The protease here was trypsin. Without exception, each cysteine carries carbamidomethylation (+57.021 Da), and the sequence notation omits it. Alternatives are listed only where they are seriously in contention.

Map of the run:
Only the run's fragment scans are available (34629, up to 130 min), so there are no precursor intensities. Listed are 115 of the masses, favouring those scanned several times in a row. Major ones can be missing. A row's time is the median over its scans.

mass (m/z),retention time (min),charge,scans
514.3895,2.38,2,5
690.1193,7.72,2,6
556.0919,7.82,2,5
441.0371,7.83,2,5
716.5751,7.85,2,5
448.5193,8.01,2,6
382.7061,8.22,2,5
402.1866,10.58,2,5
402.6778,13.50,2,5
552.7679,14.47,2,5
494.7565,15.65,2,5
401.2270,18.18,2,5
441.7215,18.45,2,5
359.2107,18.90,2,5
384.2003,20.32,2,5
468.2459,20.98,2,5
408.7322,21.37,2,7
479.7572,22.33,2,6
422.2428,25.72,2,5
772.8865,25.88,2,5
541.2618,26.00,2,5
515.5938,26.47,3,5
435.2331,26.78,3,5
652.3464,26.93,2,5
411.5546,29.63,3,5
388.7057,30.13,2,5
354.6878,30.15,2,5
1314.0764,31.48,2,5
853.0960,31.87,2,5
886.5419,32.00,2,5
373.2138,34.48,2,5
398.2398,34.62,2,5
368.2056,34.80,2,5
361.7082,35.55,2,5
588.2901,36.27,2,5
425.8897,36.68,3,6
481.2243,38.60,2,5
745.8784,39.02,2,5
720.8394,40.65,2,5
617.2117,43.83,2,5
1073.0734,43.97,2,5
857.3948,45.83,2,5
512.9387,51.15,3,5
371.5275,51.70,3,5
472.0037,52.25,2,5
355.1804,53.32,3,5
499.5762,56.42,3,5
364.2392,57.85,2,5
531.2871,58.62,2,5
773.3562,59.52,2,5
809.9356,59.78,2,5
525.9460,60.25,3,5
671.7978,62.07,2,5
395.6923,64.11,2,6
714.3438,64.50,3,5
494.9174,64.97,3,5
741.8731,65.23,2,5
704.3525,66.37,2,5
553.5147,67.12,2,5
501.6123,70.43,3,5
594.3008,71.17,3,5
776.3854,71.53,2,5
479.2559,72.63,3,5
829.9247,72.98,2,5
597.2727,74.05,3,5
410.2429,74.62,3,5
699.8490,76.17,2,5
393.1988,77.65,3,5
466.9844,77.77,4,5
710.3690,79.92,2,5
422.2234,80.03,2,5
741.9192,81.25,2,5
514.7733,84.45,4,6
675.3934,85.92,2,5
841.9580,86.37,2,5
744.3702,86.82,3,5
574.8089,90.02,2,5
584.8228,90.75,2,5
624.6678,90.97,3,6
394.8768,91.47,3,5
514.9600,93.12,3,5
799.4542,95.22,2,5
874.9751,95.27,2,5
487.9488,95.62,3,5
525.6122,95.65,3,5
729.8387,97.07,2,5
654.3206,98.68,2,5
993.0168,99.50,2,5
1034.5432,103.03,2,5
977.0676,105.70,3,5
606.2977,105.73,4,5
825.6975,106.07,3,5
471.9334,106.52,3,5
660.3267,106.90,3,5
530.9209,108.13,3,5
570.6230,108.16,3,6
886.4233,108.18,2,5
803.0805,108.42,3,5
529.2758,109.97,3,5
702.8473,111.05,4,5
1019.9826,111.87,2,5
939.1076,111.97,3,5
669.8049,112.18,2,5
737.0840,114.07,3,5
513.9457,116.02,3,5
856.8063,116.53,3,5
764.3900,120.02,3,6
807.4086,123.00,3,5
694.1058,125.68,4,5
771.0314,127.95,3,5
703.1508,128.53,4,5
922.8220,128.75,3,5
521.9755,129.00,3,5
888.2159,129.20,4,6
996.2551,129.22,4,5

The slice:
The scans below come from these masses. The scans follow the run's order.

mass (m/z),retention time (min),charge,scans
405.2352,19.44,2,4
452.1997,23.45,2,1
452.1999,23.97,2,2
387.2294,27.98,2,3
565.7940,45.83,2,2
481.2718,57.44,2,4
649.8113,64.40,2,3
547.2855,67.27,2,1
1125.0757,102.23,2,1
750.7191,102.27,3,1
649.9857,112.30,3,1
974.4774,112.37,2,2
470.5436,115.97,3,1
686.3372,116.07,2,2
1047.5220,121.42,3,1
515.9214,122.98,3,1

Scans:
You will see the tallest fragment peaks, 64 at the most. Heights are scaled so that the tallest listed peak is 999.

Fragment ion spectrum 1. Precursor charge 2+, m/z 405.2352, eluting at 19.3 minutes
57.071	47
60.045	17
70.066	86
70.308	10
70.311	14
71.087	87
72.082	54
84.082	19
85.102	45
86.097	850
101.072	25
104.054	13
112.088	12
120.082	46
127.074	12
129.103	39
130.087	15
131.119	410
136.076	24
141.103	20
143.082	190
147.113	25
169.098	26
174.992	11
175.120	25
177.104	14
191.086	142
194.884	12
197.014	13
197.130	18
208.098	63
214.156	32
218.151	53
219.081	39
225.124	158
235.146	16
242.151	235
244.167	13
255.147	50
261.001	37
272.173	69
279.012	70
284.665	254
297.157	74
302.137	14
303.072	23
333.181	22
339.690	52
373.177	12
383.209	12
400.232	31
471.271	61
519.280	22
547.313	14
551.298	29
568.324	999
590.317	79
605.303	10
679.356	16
Leading candidate: LQPAQPR
ID confidence: 0.99
Interpreted peaks: 70.066 -> imm. P; 86.097 -> imm. L/I; 101.072 -> imm. Q; 112.088 -> imm. R-NH3; 141.103 -> internal PA-CO; 169.098 -> internal PA; 175.120 -> y1; 214.156 -> a2; 225.124 -> b2-NH3; 242.151 -> b2; 255.147 -> y2-NH3; 272.173 -> y2; 284.665 -> y5(2+); 297.157 -> internal QPA; 383.209 -> y3-NH3; 400.232 -> y3; 471.271 -> y4; 551.298 -> y5-NH3; 568.324 -> y5; 679.356 -> y6-NH3

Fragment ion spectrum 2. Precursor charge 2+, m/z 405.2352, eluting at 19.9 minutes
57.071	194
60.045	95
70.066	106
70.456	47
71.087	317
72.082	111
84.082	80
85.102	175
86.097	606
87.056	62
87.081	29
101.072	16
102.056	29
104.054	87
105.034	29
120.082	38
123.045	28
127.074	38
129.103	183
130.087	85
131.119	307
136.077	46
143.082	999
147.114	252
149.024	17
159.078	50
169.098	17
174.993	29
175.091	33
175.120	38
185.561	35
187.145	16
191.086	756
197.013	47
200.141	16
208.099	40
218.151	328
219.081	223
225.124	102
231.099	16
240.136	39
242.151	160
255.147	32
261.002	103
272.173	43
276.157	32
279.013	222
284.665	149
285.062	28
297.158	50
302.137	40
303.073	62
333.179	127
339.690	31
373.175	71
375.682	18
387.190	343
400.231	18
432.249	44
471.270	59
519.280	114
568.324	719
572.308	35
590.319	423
The same precursor as scan 1. Shared peaks include that scan's b2, y1, y2, y3, y4, y5 and y5(2+).
Leading candidate: LQPAQPR
ID confidence: 0.95
Interpreted peaks: 70.066 -> imm. P; 86.097 -> imm. L/I; 101.072 -> imm. Q; 175.120 -> y1; 225.124 -> b2-NH3; 242.151 -> b2; 255.147 -> y2-NH3; 272.173 -> y2; 284.665 -> y5(2+); 297.158 -> internal QPA; 400.231 -> y3; 471.270 -> y4; 568.324 -> y5
Probably co-isolated: SMASVDAK (2+), giving 147.114 -> y1; 218.151 -> y2; 219.081 -> b2; 333.179 -> y3; 432.249 -> y4; 519.280 -> y5; 590.319 -> y6

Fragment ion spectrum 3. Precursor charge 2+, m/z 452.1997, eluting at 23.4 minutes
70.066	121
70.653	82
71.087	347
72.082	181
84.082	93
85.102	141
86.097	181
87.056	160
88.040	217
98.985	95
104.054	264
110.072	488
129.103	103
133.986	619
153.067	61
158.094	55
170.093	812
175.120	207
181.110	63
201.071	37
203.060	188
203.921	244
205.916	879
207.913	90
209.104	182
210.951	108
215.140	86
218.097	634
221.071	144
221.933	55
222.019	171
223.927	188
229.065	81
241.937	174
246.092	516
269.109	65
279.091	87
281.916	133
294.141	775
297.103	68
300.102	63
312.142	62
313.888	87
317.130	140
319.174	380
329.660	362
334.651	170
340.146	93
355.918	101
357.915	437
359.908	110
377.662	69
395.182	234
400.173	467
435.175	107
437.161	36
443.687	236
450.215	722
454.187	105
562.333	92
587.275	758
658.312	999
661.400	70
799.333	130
Leading candidate: NMAHMGSR
ID confidence: 0.99
Interpreted peaks: 87.056 -> a1; 104.054 -> imm. M; 110.072 -> imm. H; 158.094 -> y1-NH3; 175.120 -> y1; 181.110 -> internal AH-CO; 209.104 -> internal AH; 218.097 -> a2; 229.065 -> b2-NH3; 246.092 -> b2; 269.109 -> internal HM; 294.141 -> y5(2+); 300.102 -> b3-NH3; 317.130 -> b3; 319.174 -> y3; 329.660 -> y6(2+); 340.146 -> internal MAH; 395.182 -> y7(2+); 437.161 -> b4-NH3; 443.687 -> precursor-NH3(2+); 450.215 -> y4; 454.187 -> b4; 587.275 -> y5; 658.312 -> y6

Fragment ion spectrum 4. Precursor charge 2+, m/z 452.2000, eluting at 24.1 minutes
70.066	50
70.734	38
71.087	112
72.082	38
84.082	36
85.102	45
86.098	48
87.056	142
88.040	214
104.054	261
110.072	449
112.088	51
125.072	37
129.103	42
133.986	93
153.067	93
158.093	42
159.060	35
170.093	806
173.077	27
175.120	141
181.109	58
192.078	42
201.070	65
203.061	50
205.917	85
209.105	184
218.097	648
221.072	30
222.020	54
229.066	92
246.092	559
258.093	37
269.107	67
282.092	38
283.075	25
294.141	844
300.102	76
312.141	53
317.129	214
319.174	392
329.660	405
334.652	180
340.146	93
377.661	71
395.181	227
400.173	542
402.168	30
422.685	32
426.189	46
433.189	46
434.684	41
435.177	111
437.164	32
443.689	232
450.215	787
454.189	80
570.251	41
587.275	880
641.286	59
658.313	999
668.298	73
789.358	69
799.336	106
Same precursor as scan 3. Recurring here: that scan's y1, y3, y4, y5, y5(2+), y6, y6(2+) and y7(2+).
Leading candidate: NMAHMGSR
ID confidence: 0.99
Interpreted peaks: 87.056 -> a1; 104.054 -> imm. M; 110.072 -> imm. H; 112.088 -> imm. R-NH3; 158.093 -> y1-NH3; 175.120 -> y1; 181.109 -> internal AH-CO; 209.105 -> internal AH; 218.097 -> a2; 229.066 -> b2-NH3; 246.092 -> b2; 269.107 -> internal HM; 294.141 -> y5(2+); 300.102 -> b3-NH3; 317.129 -> b3; 319.174 -> y3; 329.660 -> y6(2+); 340.146 -> internal MAH; 395.181 -> y7(2+); 433.189 -> y4-NH3; 437.164 -> b4-NH3; 443.689 -> precursor-NH3(2+); 450.215 -> y4; 454.189 -> b4; 570.251 -> y5-NH3; 587.275 -> y5; 641.286 -> y6-NH3; 658.313 -> y6; 789.358 -> y7

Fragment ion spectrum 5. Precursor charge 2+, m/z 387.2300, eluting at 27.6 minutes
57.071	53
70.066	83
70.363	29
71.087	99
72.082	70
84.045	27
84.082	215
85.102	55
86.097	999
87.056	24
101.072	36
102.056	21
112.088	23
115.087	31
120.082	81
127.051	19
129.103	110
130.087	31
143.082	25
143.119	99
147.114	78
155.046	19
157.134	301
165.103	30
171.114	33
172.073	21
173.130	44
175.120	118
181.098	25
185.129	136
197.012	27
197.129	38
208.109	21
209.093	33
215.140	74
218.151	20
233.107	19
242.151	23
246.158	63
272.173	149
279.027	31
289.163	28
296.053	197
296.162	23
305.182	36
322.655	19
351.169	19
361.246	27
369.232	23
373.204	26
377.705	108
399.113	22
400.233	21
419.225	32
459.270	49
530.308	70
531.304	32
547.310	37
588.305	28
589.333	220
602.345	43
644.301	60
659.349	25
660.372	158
Leading candidate: LAGLNSAK
ID confidence: 0.99
Interpreted peaks: 84.082 -> imm. K-NH3; 86.097 -> imm. L/I; 87.056 -> imm. N; 129.103 -> y1-H2O; 130.087 -> y1-NH3; 143.119 -> internal GL-CO; 147.114 -> y1; 157.134 -> a2; 171.114 -> internal GL; 185.129 -> b2; 218.151 -> y2; 242.151 -> b3; 305.182 -> y3; 419.225 -> y4; 589.333 -> y6; 660.372 -> y7

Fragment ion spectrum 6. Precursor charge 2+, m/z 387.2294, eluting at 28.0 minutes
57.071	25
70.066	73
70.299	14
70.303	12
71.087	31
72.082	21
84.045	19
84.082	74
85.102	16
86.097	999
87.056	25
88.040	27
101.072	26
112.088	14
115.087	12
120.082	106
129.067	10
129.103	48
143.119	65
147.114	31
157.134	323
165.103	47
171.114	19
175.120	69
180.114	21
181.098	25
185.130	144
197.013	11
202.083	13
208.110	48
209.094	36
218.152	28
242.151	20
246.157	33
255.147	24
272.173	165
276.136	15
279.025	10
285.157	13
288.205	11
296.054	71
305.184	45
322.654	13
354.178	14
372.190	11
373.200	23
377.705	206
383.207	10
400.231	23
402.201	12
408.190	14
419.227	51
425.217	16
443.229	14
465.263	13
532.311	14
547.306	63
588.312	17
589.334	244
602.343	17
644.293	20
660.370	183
Same precursor as scan 5 and at about the same time. Recurring here: scan 5's b2, b3, y1, y2, y3, y4, y6 and y7.
Leading candidate: LAGLNSAK
ID confidence: 0.99
Interpreted peaks: 84.082 -> imm. K-NH3; 86.097 -> imm. L/I; 87.056 -> imm. N; 101.072 -> internal AG-CO; 129.067 -> internal AG; 129.103 -> y1-H2O; 143.119 -> internal GL-CO; 147.114 -> y1; 157.134 -> a2; 171.114 -> internal GL; 185.130 -> b2; 202.083 -> internal NS; 218.152 -> y2; 242.151 -> b3; 285.157 -> internal GLN; 305.184 -> y3; 372.190 -> internal GLNS; 402.201 -> y4-NH3; 419.227 -> y4; 532.311 -> y5; 589.334 -> y6; 660.370 -> y7

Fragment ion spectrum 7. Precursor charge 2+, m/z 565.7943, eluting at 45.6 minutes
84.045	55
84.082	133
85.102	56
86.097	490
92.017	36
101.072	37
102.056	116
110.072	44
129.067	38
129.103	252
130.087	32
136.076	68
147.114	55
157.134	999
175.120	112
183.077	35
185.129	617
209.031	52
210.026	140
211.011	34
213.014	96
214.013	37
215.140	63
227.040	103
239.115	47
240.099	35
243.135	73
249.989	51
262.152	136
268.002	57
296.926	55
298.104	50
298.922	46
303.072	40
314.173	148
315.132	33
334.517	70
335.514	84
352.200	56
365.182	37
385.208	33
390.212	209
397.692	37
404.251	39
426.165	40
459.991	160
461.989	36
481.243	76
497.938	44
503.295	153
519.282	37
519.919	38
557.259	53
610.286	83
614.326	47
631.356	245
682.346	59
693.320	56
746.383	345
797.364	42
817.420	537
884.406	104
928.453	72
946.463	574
Leading candidate: ALEADQIQSR
ID confidence: 0.99
Interpreted peaks: 84.045 -> imm. E-H2O; 86.097 -> imm. L/I; 101.072 -> imm. Q; 102.056 -> imm. E; 157.134 -> a2; 175.120 -> y1; 185.129 -> b2; 215.140 -> internal LE-CO; 243.135 -> internal LE; 262.152 -> y2; 314.173 -> b3; 315.132 -> internal ADQ; 365.182 -> y6-NH3(2+); 385.208 -> b4; 390.212 -> y3; 503.295 -> y4; 610.286 -> b6-H2O; 614.326 -> y5-NH3; 631.356 -> y5; 746.383 -> y6; 817.420 -> y7; 928.453 -> y8-H2O; 946.463 -> y8

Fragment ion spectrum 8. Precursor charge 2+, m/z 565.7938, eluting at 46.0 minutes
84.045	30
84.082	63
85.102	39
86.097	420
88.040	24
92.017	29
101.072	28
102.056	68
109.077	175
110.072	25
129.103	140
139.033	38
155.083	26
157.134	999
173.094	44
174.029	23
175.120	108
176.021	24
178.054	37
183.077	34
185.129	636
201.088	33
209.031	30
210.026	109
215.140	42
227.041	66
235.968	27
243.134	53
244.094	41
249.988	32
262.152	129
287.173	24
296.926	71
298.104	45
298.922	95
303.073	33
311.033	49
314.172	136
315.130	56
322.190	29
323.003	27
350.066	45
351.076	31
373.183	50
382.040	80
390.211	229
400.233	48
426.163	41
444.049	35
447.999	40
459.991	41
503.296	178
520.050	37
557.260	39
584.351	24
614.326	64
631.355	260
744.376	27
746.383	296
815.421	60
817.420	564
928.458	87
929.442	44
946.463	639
The same precursor as scan 7 and at about the same time. Shared peaks include that scan's y1, y2, y3, y4, y5, y6, y7 and y8.
Leading candidate: ALEADQIQSR
ID confidence: 0.99
Interpreted peaks: 84.045 -> imm. E-H2O; 86.097 -> imm. L/I; 88.040 -> imm. D; 101.072 -> imm. Q; 102.056 -> imm. E; 157.134 -> a2; 173.094 -> internal EA-CO; 175.120 -> y1; 183.077 -> internal EA-H2O; 185.129 -> b2; 201.088 -> internal EA; 215.140 -> internal LE-CO; 243.134 -> internal LE; 244.094 -> internal DQ; 262.152 -> y2; 314.172 -> b3; 315.130 -> internal ADQ; 373.183 -> y3-NH3; 390.211 -> y3; 503.296 -> y4; 614.326 -> y5-NH3; 631.355 -> y5; 746.383 -> y6; 817.420 -> y7; 928.458 -> y8-H2O; 929.442 -> y8-NH3; 946.463 -> y8

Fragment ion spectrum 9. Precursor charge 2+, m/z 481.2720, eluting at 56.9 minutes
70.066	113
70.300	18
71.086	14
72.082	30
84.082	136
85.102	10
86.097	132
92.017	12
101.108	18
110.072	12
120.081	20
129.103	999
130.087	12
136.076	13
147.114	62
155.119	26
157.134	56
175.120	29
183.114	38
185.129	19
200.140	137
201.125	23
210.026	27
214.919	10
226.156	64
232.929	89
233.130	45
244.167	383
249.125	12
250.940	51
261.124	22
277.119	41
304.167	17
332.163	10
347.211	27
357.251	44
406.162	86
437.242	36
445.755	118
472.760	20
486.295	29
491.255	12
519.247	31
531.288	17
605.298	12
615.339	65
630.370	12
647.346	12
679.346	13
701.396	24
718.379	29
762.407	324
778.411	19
Leading candidate: AKFEELPK
ID confidence: 0.99
Interpreted peaks: 70.066 -> imm. P; 84.082 -> imm. K-NH3; 86.097 -> imm. L/I; 101.108 -> imm. K; 120.081 -> imm. F; 129.103 -> y1-H2O; 130.087 -> y1-NH3; 147.114 -> y1; 183.114 -> b2-NH3; 200.140 -> b2; 226.156 -> y2-H2O; 244.167 -> y2; 249.125 -> internal FE-CO; 277.119 -> internal FE; 347.211 -> b3; 357.251 -> y3; 406.162 -> internal FEE; 437.242 -> y7-NH3(2+); 445.755 -> y7(2+); 472.760 -> precursor-NH3(2+); 486.295 -> y4; 519.247 -> internal FEEL; 605.298 -> b5; 615.339 -> y5; 718.379 -> b6; 762.407 -> y6

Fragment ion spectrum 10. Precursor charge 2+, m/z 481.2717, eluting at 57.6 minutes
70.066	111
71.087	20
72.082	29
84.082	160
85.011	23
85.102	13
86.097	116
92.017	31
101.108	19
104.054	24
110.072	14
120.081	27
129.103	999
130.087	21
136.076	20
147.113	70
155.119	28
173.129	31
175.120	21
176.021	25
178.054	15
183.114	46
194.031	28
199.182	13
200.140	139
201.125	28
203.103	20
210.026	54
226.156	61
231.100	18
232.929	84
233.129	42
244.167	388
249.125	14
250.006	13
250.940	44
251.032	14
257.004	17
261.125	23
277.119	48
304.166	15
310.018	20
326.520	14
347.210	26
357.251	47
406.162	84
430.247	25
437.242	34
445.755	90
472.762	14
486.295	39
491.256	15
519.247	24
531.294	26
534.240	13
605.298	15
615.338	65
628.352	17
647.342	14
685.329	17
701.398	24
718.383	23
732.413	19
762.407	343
Same precursor as scan 9. The peaks in common include that scan's b6, y1, y2, y3, y4, y5, y6 and y7(2+).
Leading candidate: AKFEELPK
ID confidence: 0.99
Interpreted peaks: 70.066 -> imm. P; 84.082 -> imm. K-NH3; 86.097 -> imm. L/I; 101.108 -> imm. K; 120.081 -> imm. F; 129.103 -> y1-H2O; 130.087 -> y1-NH3; 147.113 -> y1; 183.114 -> b2-NH3; 200.140 -> b2; 226.156 -> y2-H2O; 244.167 -> y2; 249.125 -> internal FE-CO; 277.119 -> internal FE; 347.210 -> b3; 357.251 -> y3; 406.162 -> internal FEE; 437.242 -> y7-NH3(2+); 445.755 -> y7(2+); 472.762 -> precursor-NH3(2+); 486.295 -> y4; 519.247 -> internal FEEL; 605.298 -> b5; 615.338 -> y5; 718.383 -> b6; 762.407 -> y6

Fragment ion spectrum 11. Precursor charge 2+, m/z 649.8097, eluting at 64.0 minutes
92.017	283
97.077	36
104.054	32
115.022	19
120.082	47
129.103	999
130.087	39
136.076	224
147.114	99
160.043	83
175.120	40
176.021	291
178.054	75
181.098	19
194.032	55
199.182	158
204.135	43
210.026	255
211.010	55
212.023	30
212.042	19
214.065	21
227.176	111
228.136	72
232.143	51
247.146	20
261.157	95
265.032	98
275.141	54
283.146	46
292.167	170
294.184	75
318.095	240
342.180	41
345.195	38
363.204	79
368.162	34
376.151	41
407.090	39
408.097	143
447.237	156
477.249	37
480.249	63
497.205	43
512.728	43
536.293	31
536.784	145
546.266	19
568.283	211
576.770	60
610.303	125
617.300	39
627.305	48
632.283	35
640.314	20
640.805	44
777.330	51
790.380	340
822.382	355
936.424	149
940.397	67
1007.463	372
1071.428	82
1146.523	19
Leading candidate: YKANPDYWGGK
ID confidence: 0.99
Interpreted peaks: 129.103 -> y1-H2O; 130.087 -> y1-NH3; 136.076 -> imm. Y; 147.114 -> y1; 204.135 -> y2; 261.157 -> y3; 275.141 -> b2-NH3; 292.167 -> b2; 345.195 -> b3-H2O; 363.204 -> b3; 376.151 -> internal PDY; 447.237 -> y4; 477.249 -> b4; 568.283 -> y10(2+); 610.303 -> y5; 640.805 -> precursor-H2O(2+); 822.382 -> y7; 936.424 -> y8; 1007.463 -> y9

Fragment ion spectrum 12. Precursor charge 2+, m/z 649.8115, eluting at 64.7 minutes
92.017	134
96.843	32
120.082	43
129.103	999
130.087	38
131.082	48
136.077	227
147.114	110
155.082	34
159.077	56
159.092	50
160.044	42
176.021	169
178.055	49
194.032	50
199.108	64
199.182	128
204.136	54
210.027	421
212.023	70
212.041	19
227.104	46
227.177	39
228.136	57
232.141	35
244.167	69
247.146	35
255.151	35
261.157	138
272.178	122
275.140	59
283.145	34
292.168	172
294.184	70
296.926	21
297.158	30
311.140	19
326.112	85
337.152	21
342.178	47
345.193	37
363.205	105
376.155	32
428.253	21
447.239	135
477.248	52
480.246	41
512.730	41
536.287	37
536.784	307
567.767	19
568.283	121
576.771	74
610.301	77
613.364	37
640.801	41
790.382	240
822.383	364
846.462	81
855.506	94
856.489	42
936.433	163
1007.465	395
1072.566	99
The same precursor as scan 11. Shared peaks include scan 11's y2, y3, y4, y5, y7, y8, y9 and y10(2+).
Leading candidate: YKANPDYWGGK
ID confidence: 0.99
Interpreted peaks: 129.103 -> y1-H2O; 130.087 -> y1-NH3; 136.077 -> imm. Y; 147.114 -> y1; 159.092 -> imm. W; 204.136 -> y2; 261.157 -> y3; 275.140 -> b2-NH3; 292.168 -> b2; 345.193 -> b3-H2O; 363.205 -> b3; 376.155 -> internal PDY; 447.239 -> y4; 477.248 -> b4; 568.283 -> y10(2+); 610.301 -> y5; 822.383 -> y7; 936.433 -> y8; 1007.465 -> y9

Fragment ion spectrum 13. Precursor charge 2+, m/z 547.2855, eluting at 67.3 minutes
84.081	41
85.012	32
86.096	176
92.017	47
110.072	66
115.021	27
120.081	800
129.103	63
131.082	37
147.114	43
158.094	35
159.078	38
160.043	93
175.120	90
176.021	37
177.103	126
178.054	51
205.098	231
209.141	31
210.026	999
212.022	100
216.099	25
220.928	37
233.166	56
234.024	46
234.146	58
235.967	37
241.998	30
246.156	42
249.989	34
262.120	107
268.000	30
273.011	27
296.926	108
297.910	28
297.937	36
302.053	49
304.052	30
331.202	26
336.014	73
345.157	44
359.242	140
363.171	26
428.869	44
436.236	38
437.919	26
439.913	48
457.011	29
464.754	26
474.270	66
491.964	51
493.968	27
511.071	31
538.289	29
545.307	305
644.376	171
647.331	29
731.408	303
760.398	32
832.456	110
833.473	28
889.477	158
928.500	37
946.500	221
Leading candidate: FGGTSVADIAR
ID confidence: 0.99
Interpreted peaks: 86.096 -> imm. L/I; 120.081 -> imm. F; 131.082 -> internal GT-CO; 158.094 -> y1-NH3; 159.078 -> internal GT; 175.120 -> y1; 177.103 -> a2; 205.098 -> b2; 216.099 -> internal GGT; 246.156 -> y2; 262.120 -> b3; 345.157 -> b4-H2O; 359.242 -> y3; 363.171 -> b4; 436.236 -> y9-H2O(2+); 474.270 -> y4; 538.289 -> precursor-H2O(2+); 545.307 -> y5; 644.376 -> y6; 731.408 -> y7; 832.456 -> y8; 889.477 -> y9; 946.500 -> y10

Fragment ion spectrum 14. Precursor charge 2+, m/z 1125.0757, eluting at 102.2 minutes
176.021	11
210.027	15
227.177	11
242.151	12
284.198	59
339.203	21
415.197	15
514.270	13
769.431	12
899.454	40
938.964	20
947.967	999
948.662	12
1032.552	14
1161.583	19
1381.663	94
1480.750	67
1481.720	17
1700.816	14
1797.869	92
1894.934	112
Leading candidate: LIGAPPGYVGYEEGGTLTEAVR
ID confidence: 0.90
Interpreted peaks: 227.177 -> b2; 242.151 -> internal IGA; 284.198 -> b3; 339.203 -> internal IGAP; 415.197 -> internal PPGY; 514.270 -> internal PPGYV; 769.431 -> b8; 899.454 -> y17(2+); 938.964 -> y18-H2O(2+); 947.967 -> y18(2+); 1032.552 -> y10; 1161.583 -> y11; 1381.663 -> y13; 1480.750 -> y14; 1700.816 -> y16; 1797.869 -> y17; 1894.934 -> y18

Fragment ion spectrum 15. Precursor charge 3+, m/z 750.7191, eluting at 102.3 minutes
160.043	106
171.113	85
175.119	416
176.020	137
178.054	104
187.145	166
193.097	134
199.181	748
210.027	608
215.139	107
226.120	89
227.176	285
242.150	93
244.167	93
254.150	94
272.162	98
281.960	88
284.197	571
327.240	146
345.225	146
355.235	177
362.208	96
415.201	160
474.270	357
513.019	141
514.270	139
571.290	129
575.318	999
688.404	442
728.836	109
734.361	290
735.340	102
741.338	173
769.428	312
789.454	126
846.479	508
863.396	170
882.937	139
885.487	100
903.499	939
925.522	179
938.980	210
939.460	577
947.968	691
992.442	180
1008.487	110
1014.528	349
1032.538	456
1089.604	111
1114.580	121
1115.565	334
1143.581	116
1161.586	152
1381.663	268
Leading candidate: LIGAPPGYVGYEEGGTLTEAVR as its M+1 isotope
ID confidence: 0.99
Interpreted peaks: 171.113 -> internal IG; 175.119 -> y1; 187.145 -> internal TL-CO; 199.181 -> a2; 215.139 -> internal TL; 226.120 -> internal GAP; 227.176 -> b2; 242.150 -> internal IGA; 254.150 -> internal GTL-H2O; 272.162 -> internal GTL; 284.197 -> b3; 327.240 -> a4; 345.225 -> y3; 355.235 -> b4; 415.201 -> internal PPGY; 474.270 -> y4; 514.270 -> internal PPGYV; 571.290 -> internal PPGYVG; 575.318 -> y5; 688.404 -> y6; 769.428 -> b8; 789.454 -> y7; 846.479 -> y8; 885.487 -> y9-H2O; 903.499 -> y9; 925.522 -> b10; 938.980 -> y18-H2O(2+); 939.460 -> y18-NH3(2+); 947.968 -> y18(2+); 1014.528 -> y10-H2O; 1032.538 -> y10; 1143.581 -> y11-H2O; 1161.586 -> y11; 1381.663 -> y13

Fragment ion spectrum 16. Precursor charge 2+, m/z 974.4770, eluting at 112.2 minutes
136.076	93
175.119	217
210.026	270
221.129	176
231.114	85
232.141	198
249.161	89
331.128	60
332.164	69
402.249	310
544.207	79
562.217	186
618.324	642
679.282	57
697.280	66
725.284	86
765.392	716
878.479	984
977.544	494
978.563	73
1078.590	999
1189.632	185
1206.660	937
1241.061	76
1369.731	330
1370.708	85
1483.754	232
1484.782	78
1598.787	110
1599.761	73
Leading candidate: FTTDNYQTVLFSEGIGR
ID confidence: 0.99
Interpreted peaks: 136.076 -> imm. Y; 175.119 -> y1; 221.129 -> a2; 231.114 -> b2-H2O; 232.141 -> y2; 331.128 -> internal TDN; 332.164 -> b3-H2O; 402.249 -> y4; 562.217 -> b5-NH3; 618.324 -> y6; 725.284 -> b6-NH3; 765.392 -> y7; 878.479 -> y8; 977.544 -> y9; 1078.590 -> y10; 1189.632 -> y11-NH3; 1206.660 -> y11; 1369.731 -> y12; 1483.754 -> y13; 1598.787 -> y14

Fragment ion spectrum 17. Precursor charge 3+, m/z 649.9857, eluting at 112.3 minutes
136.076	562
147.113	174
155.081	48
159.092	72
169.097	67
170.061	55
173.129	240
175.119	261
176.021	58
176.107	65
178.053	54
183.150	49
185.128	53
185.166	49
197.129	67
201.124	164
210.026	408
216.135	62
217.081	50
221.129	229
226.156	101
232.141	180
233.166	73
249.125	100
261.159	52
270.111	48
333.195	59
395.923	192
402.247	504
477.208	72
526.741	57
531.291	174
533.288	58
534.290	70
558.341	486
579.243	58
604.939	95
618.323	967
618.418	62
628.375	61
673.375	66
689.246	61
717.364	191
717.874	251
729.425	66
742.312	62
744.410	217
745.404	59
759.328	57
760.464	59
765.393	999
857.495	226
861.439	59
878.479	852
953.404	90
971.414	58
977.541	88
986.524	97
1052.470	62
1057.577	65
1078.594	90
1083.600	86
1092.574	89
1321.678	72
Same neutral mass as scan 16, in a different charge state and at about the same time. Shared peaks include scan 16's y1, y2, y4, y6, y7, y8, y9 and y10.
Leading candidate: FTTDNYQTVLFSEGIGR
ID confidence: 0.99
Interpreted peaks: 136.076 -> imm. Y; 173.129 -> internal TV-CO; 175.119 -> y1; 201.124 -> internal TV; 217.081 -> internal TD; 221.129 -> a2; 232.141 -> y2; 233.166 -> internal LF-CO; 249.125 -> b2; 261.159 -> internal LF; 402.247 -> y4; 531.291 -> y5; 579.243 -> b5; 618.323 -> y6; 742.312 -> b6; 765.393 -> y7; 878.479 -> y8; 953.404 -> b8-H2O; 971.414 -> b8; 977.541 -> y9; 1052.470 -> b9-H2O; 1078.594 -> y10
Probably co-isolated: VKDTAITYAELADPKWK (3+), giving 147.113 -> y1; 333.195 -> y2; 558.341 -> y4; 744.410 -> y6; 857.495 -> y7; 1057.577 -> y9; 1321.678 -> y11

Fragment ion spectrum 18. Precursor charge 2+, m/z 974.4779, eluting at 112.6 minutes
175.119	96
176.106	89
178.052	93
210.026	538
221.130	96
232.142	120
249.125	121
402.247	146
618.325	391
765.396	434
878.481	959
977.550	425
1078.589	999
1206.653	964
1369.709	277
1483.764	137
The same precursor as scan 16 and at about the same time. Shared peaks include that scan's y6, y7, y8, y9, y10, y11, y12 and y13.
Leading candidate: FTTDNYQTVLFSEGIGR
ID confidence: 0.99
Interpreted peaks: 175.119 -> y1; 221.130 -> a2; 232.142 -> y2; 249.125 -> b2; 402.247 -> y4; 618.325 -> y6; 765.396 -> y7; 878.481 -> y8; 977.550 -> y9; 1078.589 -> y10; 1206.653 -> y11; 1369.709 -> y12; 1483.764 -> y13

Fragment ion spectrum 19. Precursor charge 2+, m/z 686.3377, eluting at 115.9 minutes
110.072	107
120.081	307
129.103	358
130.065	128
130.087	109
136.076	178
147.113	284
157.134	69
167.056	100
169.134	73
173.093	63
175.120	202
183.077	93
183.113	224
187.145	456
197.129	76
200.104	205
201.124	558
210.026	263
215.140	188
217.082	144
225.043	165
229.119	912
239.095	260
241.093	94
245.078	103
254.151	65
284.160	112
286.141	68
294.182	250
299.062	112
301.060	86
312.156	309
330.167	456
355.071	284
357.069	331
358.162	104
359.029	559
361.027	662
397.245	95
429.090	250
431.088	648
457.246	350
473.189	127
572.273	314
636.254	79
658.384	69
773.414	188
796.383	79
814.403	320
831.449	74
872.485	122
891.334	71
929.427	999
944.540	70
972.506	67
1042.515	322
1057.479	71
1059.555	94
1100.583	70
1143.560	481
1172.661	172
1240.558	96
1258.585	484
Leading candidate: IDTLDELDYFK
ID confidence: 0.99
Interpreted peaks: 120.081 -> imm. F; 129.103 -> y1-H2O; 130.087 -> y1-NH3; 136.076 -> imm. Y; 147.113 -> y1; 187.145 -> internal TL-CO; 197.129 -> internal TL-H2O; 201.124 -> a2; 215.140 -> internal TL; 217.082 -> internal DT; 229.119 -> b2; 245.078 -> internal DE; 294.182 -> y2; 312.156 -> b3-H2O; 330.167 -> b3; 358.162 -> internal LDE; 457.246 -> y3; 473.189 -> internal DELD; 572.273 -> y4; 796.383 -> y6-H2O; 814.403 -> y6; 929.427 -> y7; 1042.515 -> y8; 1143.560 -> y9; 1258.585 -> y10

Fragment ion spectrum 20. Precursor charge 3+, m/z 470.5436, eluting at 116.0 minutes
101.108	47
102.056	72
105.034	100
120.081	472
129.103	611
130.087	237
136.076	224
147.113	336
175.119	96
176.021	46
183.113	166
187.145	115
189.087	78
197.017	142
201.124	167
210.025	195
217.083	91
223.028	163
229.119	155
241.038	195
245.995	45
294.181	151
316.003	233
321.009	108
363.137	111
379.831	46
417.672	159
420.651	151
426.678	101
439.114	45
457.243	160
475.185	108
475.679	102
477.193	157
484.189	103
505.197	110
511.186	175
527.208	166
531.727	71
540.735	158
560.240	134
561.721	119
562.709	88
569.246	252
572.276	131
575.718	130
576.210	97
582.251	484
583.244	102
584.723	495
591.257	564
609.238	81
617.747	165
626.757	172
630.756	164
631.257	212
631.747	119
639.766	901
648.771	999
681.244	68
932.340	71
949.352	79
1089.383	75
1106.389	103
Compared with scan 19, this peptide measures about 37.95 Da heavier. Shared peaks include scan 19's b2, y1, y2, y3 and y4.
Leading candidate: IDTLDELDYFK with a calcium ion in place of two protons (+37.947 Da) (unlocalised)
ID confidence: 0.90
Interpreted peaks: 101.108 -> imm. K; 120.081 -> imm. F; 129.103 -> y1-H2O; 130.087 -> y1-NH3; 136.076 -> imm. Y; 147.113 -> y1; 189.087 -> internal DT-CO; 201.124 -> a2; 217.083 -> internal DT; 229.119 -> b2; 294.181 -> y2; 417.672 -> y6-H2O(2+); 426.678 -> y6(2+); 457.243 -> y3; 475.185 -> y7-H2O(2+); 475.679 -> y7-NH3(2+); 484.189 -> y7(2+); 531.727 -> y8-H2O(2+); 540.735 -> y8(2+); 572.276 -> y4; 582.251 -> y9-H2O(2+); 591.257 -> y9(2+); 639.766 -> y10-H2O(2+); 648.771 -> y10(2+); 949.352 -> y7-H2O

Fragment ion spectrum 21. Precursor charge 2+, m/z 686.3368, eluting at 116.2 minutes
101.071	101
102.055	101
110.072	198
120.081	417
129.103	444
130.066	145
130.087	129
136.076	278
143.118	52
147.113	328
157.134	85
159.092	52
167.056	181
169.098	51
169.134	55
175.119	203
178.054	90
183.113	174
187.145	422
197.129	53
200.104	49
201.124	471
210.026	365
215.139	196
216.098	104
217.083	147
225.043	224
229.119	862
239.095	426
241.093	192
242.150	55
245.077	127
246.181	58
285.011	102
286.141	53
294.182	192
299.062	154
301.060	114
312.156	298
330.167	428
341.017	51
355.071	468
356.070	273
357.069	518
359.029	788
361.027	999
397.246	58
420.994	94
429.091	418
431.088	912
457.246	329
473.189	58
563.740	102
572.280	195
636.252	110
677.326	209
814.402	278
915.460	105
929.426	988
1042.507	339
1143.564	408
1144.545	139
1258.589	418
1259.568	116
Same precursor as scan 19 and at about the same time. Recurring here: that scan's y1, y2, y3, y6, y7, y8, y9 and y10.
Leading candidate: IDTLDELDYFK
ID confidence: 0.99
Interpreted peaks: 102.055 -> imm. E; 120.081 -> imm. F; 129.103 -> y1-H2O; 130.087 -> y1-NH3; 136.076 -> imm. Y; 147.113 -> y1; 201.124 -> a2; 229.119 -> b2; 294.182 -> y2; 312.156 -> b3-H2O; 330.167 -> b3; 457.246 -> y3; 473.189 -> internal DELD; 814.402 -> y6; 929.426 -> y7; 1042.507 -> y8; 1143.564 -> y9; 1258.589 -> y10

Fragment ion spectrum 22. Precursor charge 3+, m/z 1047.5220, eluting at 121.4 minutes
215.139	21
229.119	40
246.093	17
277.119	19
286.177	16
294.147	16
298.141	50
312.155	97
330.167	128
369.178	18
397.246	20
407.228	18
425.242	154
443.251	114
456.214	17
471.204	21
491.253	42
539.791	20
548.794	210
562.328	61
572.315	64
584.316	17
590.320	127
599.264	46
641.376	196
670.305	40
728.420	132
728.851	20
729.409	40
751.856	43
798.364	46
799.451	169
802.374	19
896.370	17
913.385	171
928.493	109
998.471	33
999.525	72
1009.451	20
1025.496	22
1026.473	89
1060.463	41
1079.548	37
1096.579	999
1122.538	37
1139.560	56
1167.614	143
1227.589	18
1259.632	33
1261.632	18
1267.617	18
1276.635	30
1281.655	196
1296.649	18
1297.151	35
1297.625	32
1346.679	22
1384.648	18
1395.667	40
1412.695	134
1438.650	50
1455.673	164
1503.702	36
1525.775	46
Leading candidate: EVTLFPMNQQAQDLLMNAPAEASPQQLR
ID confidence: 0.99
Interpreted peaks: 215.139 -> internal TL; 229.119 -> b2; 246.093 -> internal MN; 298.141 -> internal PAE; 312.155 -> b3-H2O; 330.167 -> b3; 369.178 -> internal APAE; 425.242 -> b4-H2O; 443.251 -> b4; 471.204 -> internal PMNQ; 491.253 -> y9-H2O(2+); 539.791 -> y10-H2O(2+); 548.794 -> y10(2+); 562.328 -> a5; 572.315 -> b5-H2O; 584.316 -> y11(2+); 590.320 -> b5; 599.264 -> internal PMNQQ; 641.376 -> y5; 670.305 -> internal PMNQQA; 799.451 -> y7; 928.493 -> y8; 999.525 -> y9; 1079.548 -> y10-NH3; 1096.579 -> y10; 1167.614 -> y11; 1227.589 -> y22(2+); 1259.632 -> b11; 1267.617 -> y23-NH3(2+); 1281.655 -> y12; 1395.667 -> y13-NH3; 1412.695 -> y13; 1525.775 -> y14

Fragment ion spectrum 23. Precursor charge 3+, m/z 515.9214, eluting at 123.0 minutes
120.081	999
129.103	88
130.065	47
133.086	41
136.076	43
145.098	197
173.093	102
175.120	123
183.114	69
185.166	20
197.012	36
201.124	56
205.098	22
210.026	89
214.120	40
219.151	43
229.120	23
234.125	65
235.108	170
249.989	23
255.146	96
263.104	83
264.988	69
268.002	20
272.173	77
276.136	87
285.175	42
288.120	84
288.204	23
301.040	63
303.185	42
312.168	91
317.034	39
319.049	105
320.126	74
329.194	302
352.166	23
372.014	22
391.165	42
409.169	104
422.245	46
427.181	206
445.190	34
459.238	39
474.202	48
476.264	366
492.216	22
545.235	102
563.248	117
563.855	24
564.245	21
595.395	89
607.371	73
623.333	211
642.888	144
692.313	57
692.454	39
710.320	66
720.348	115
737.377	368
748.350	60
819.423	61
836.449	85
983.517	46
Leading candidate: TADFGAFVNFFGPR
ID confidence: 0.99
Interpreted peaks: 120.081 -> imm. F; 145.098 -> a2; 173.093 -> b2; 175.120 -> y1; 205.098 -> internal FG; 214.120 -> internal VN; 235.108 -> internal DF-CO; 255.146 -> y2-NH3; 263.104 -> internal DF; 272.173 -> y2; 276.136 -> internal FGA; 288.120 -> b3; 312.168 -> y5(2+); 320.126 -> internal DFG; 329.194 -> y3; 352.166 -> internal FFG; 391.165 -> internal ADFG; 459.238 -> y4-NH3; 474.202 -> b5-H2O; 476.264 -> y4; 492.216 -> b5; 545.235 -> b6-H2O; 563.248 -> b6; 623.333 -> y5; 692.313 -> b7-H2O; 710.320 -> b7; 720.348 -> y6-NH3; 737.377 -> y6; 819.423 -> y7-NH3; 836.449 -> y7; 983.517 -> y8

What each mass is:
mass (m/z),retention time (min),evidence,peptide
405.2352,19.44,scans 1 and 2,LQPAQPR
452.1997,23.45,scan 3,NMAHMGSR
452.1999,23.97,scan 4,NMAHMGSR
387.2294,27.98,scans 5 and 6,LAGLNSAK
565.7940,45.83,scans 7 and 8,ALEADQIQSR
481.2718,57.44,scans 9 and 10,AKFEELPK
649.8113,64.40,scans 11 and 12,YKANPDYWGGK
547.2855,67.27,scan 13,FGGTSVADIAR
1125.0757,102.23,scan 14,LIGAPPGYVGYEEGGTLTEAVR
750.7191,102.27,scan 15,LIGAPPGYVGYEEGGTLTEAVR as its M+1 isotope
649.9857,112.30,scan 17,FTTDNYQTVLFSEGIGR
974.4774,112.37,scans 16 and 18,FTTDNYQTVLFSEGIGR
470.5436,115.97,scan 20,"IDTLDELDYFK and a calcium ion in place of two protons (+37.947 Da), position not fixed by the fragments"
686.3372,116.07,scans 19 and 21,IDTLDELDYFK
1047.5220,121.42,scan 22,EVTLFPMNQQAQDLLMNAPAEASPQQLR
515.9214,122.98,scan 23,TADFGAFVNFFGPR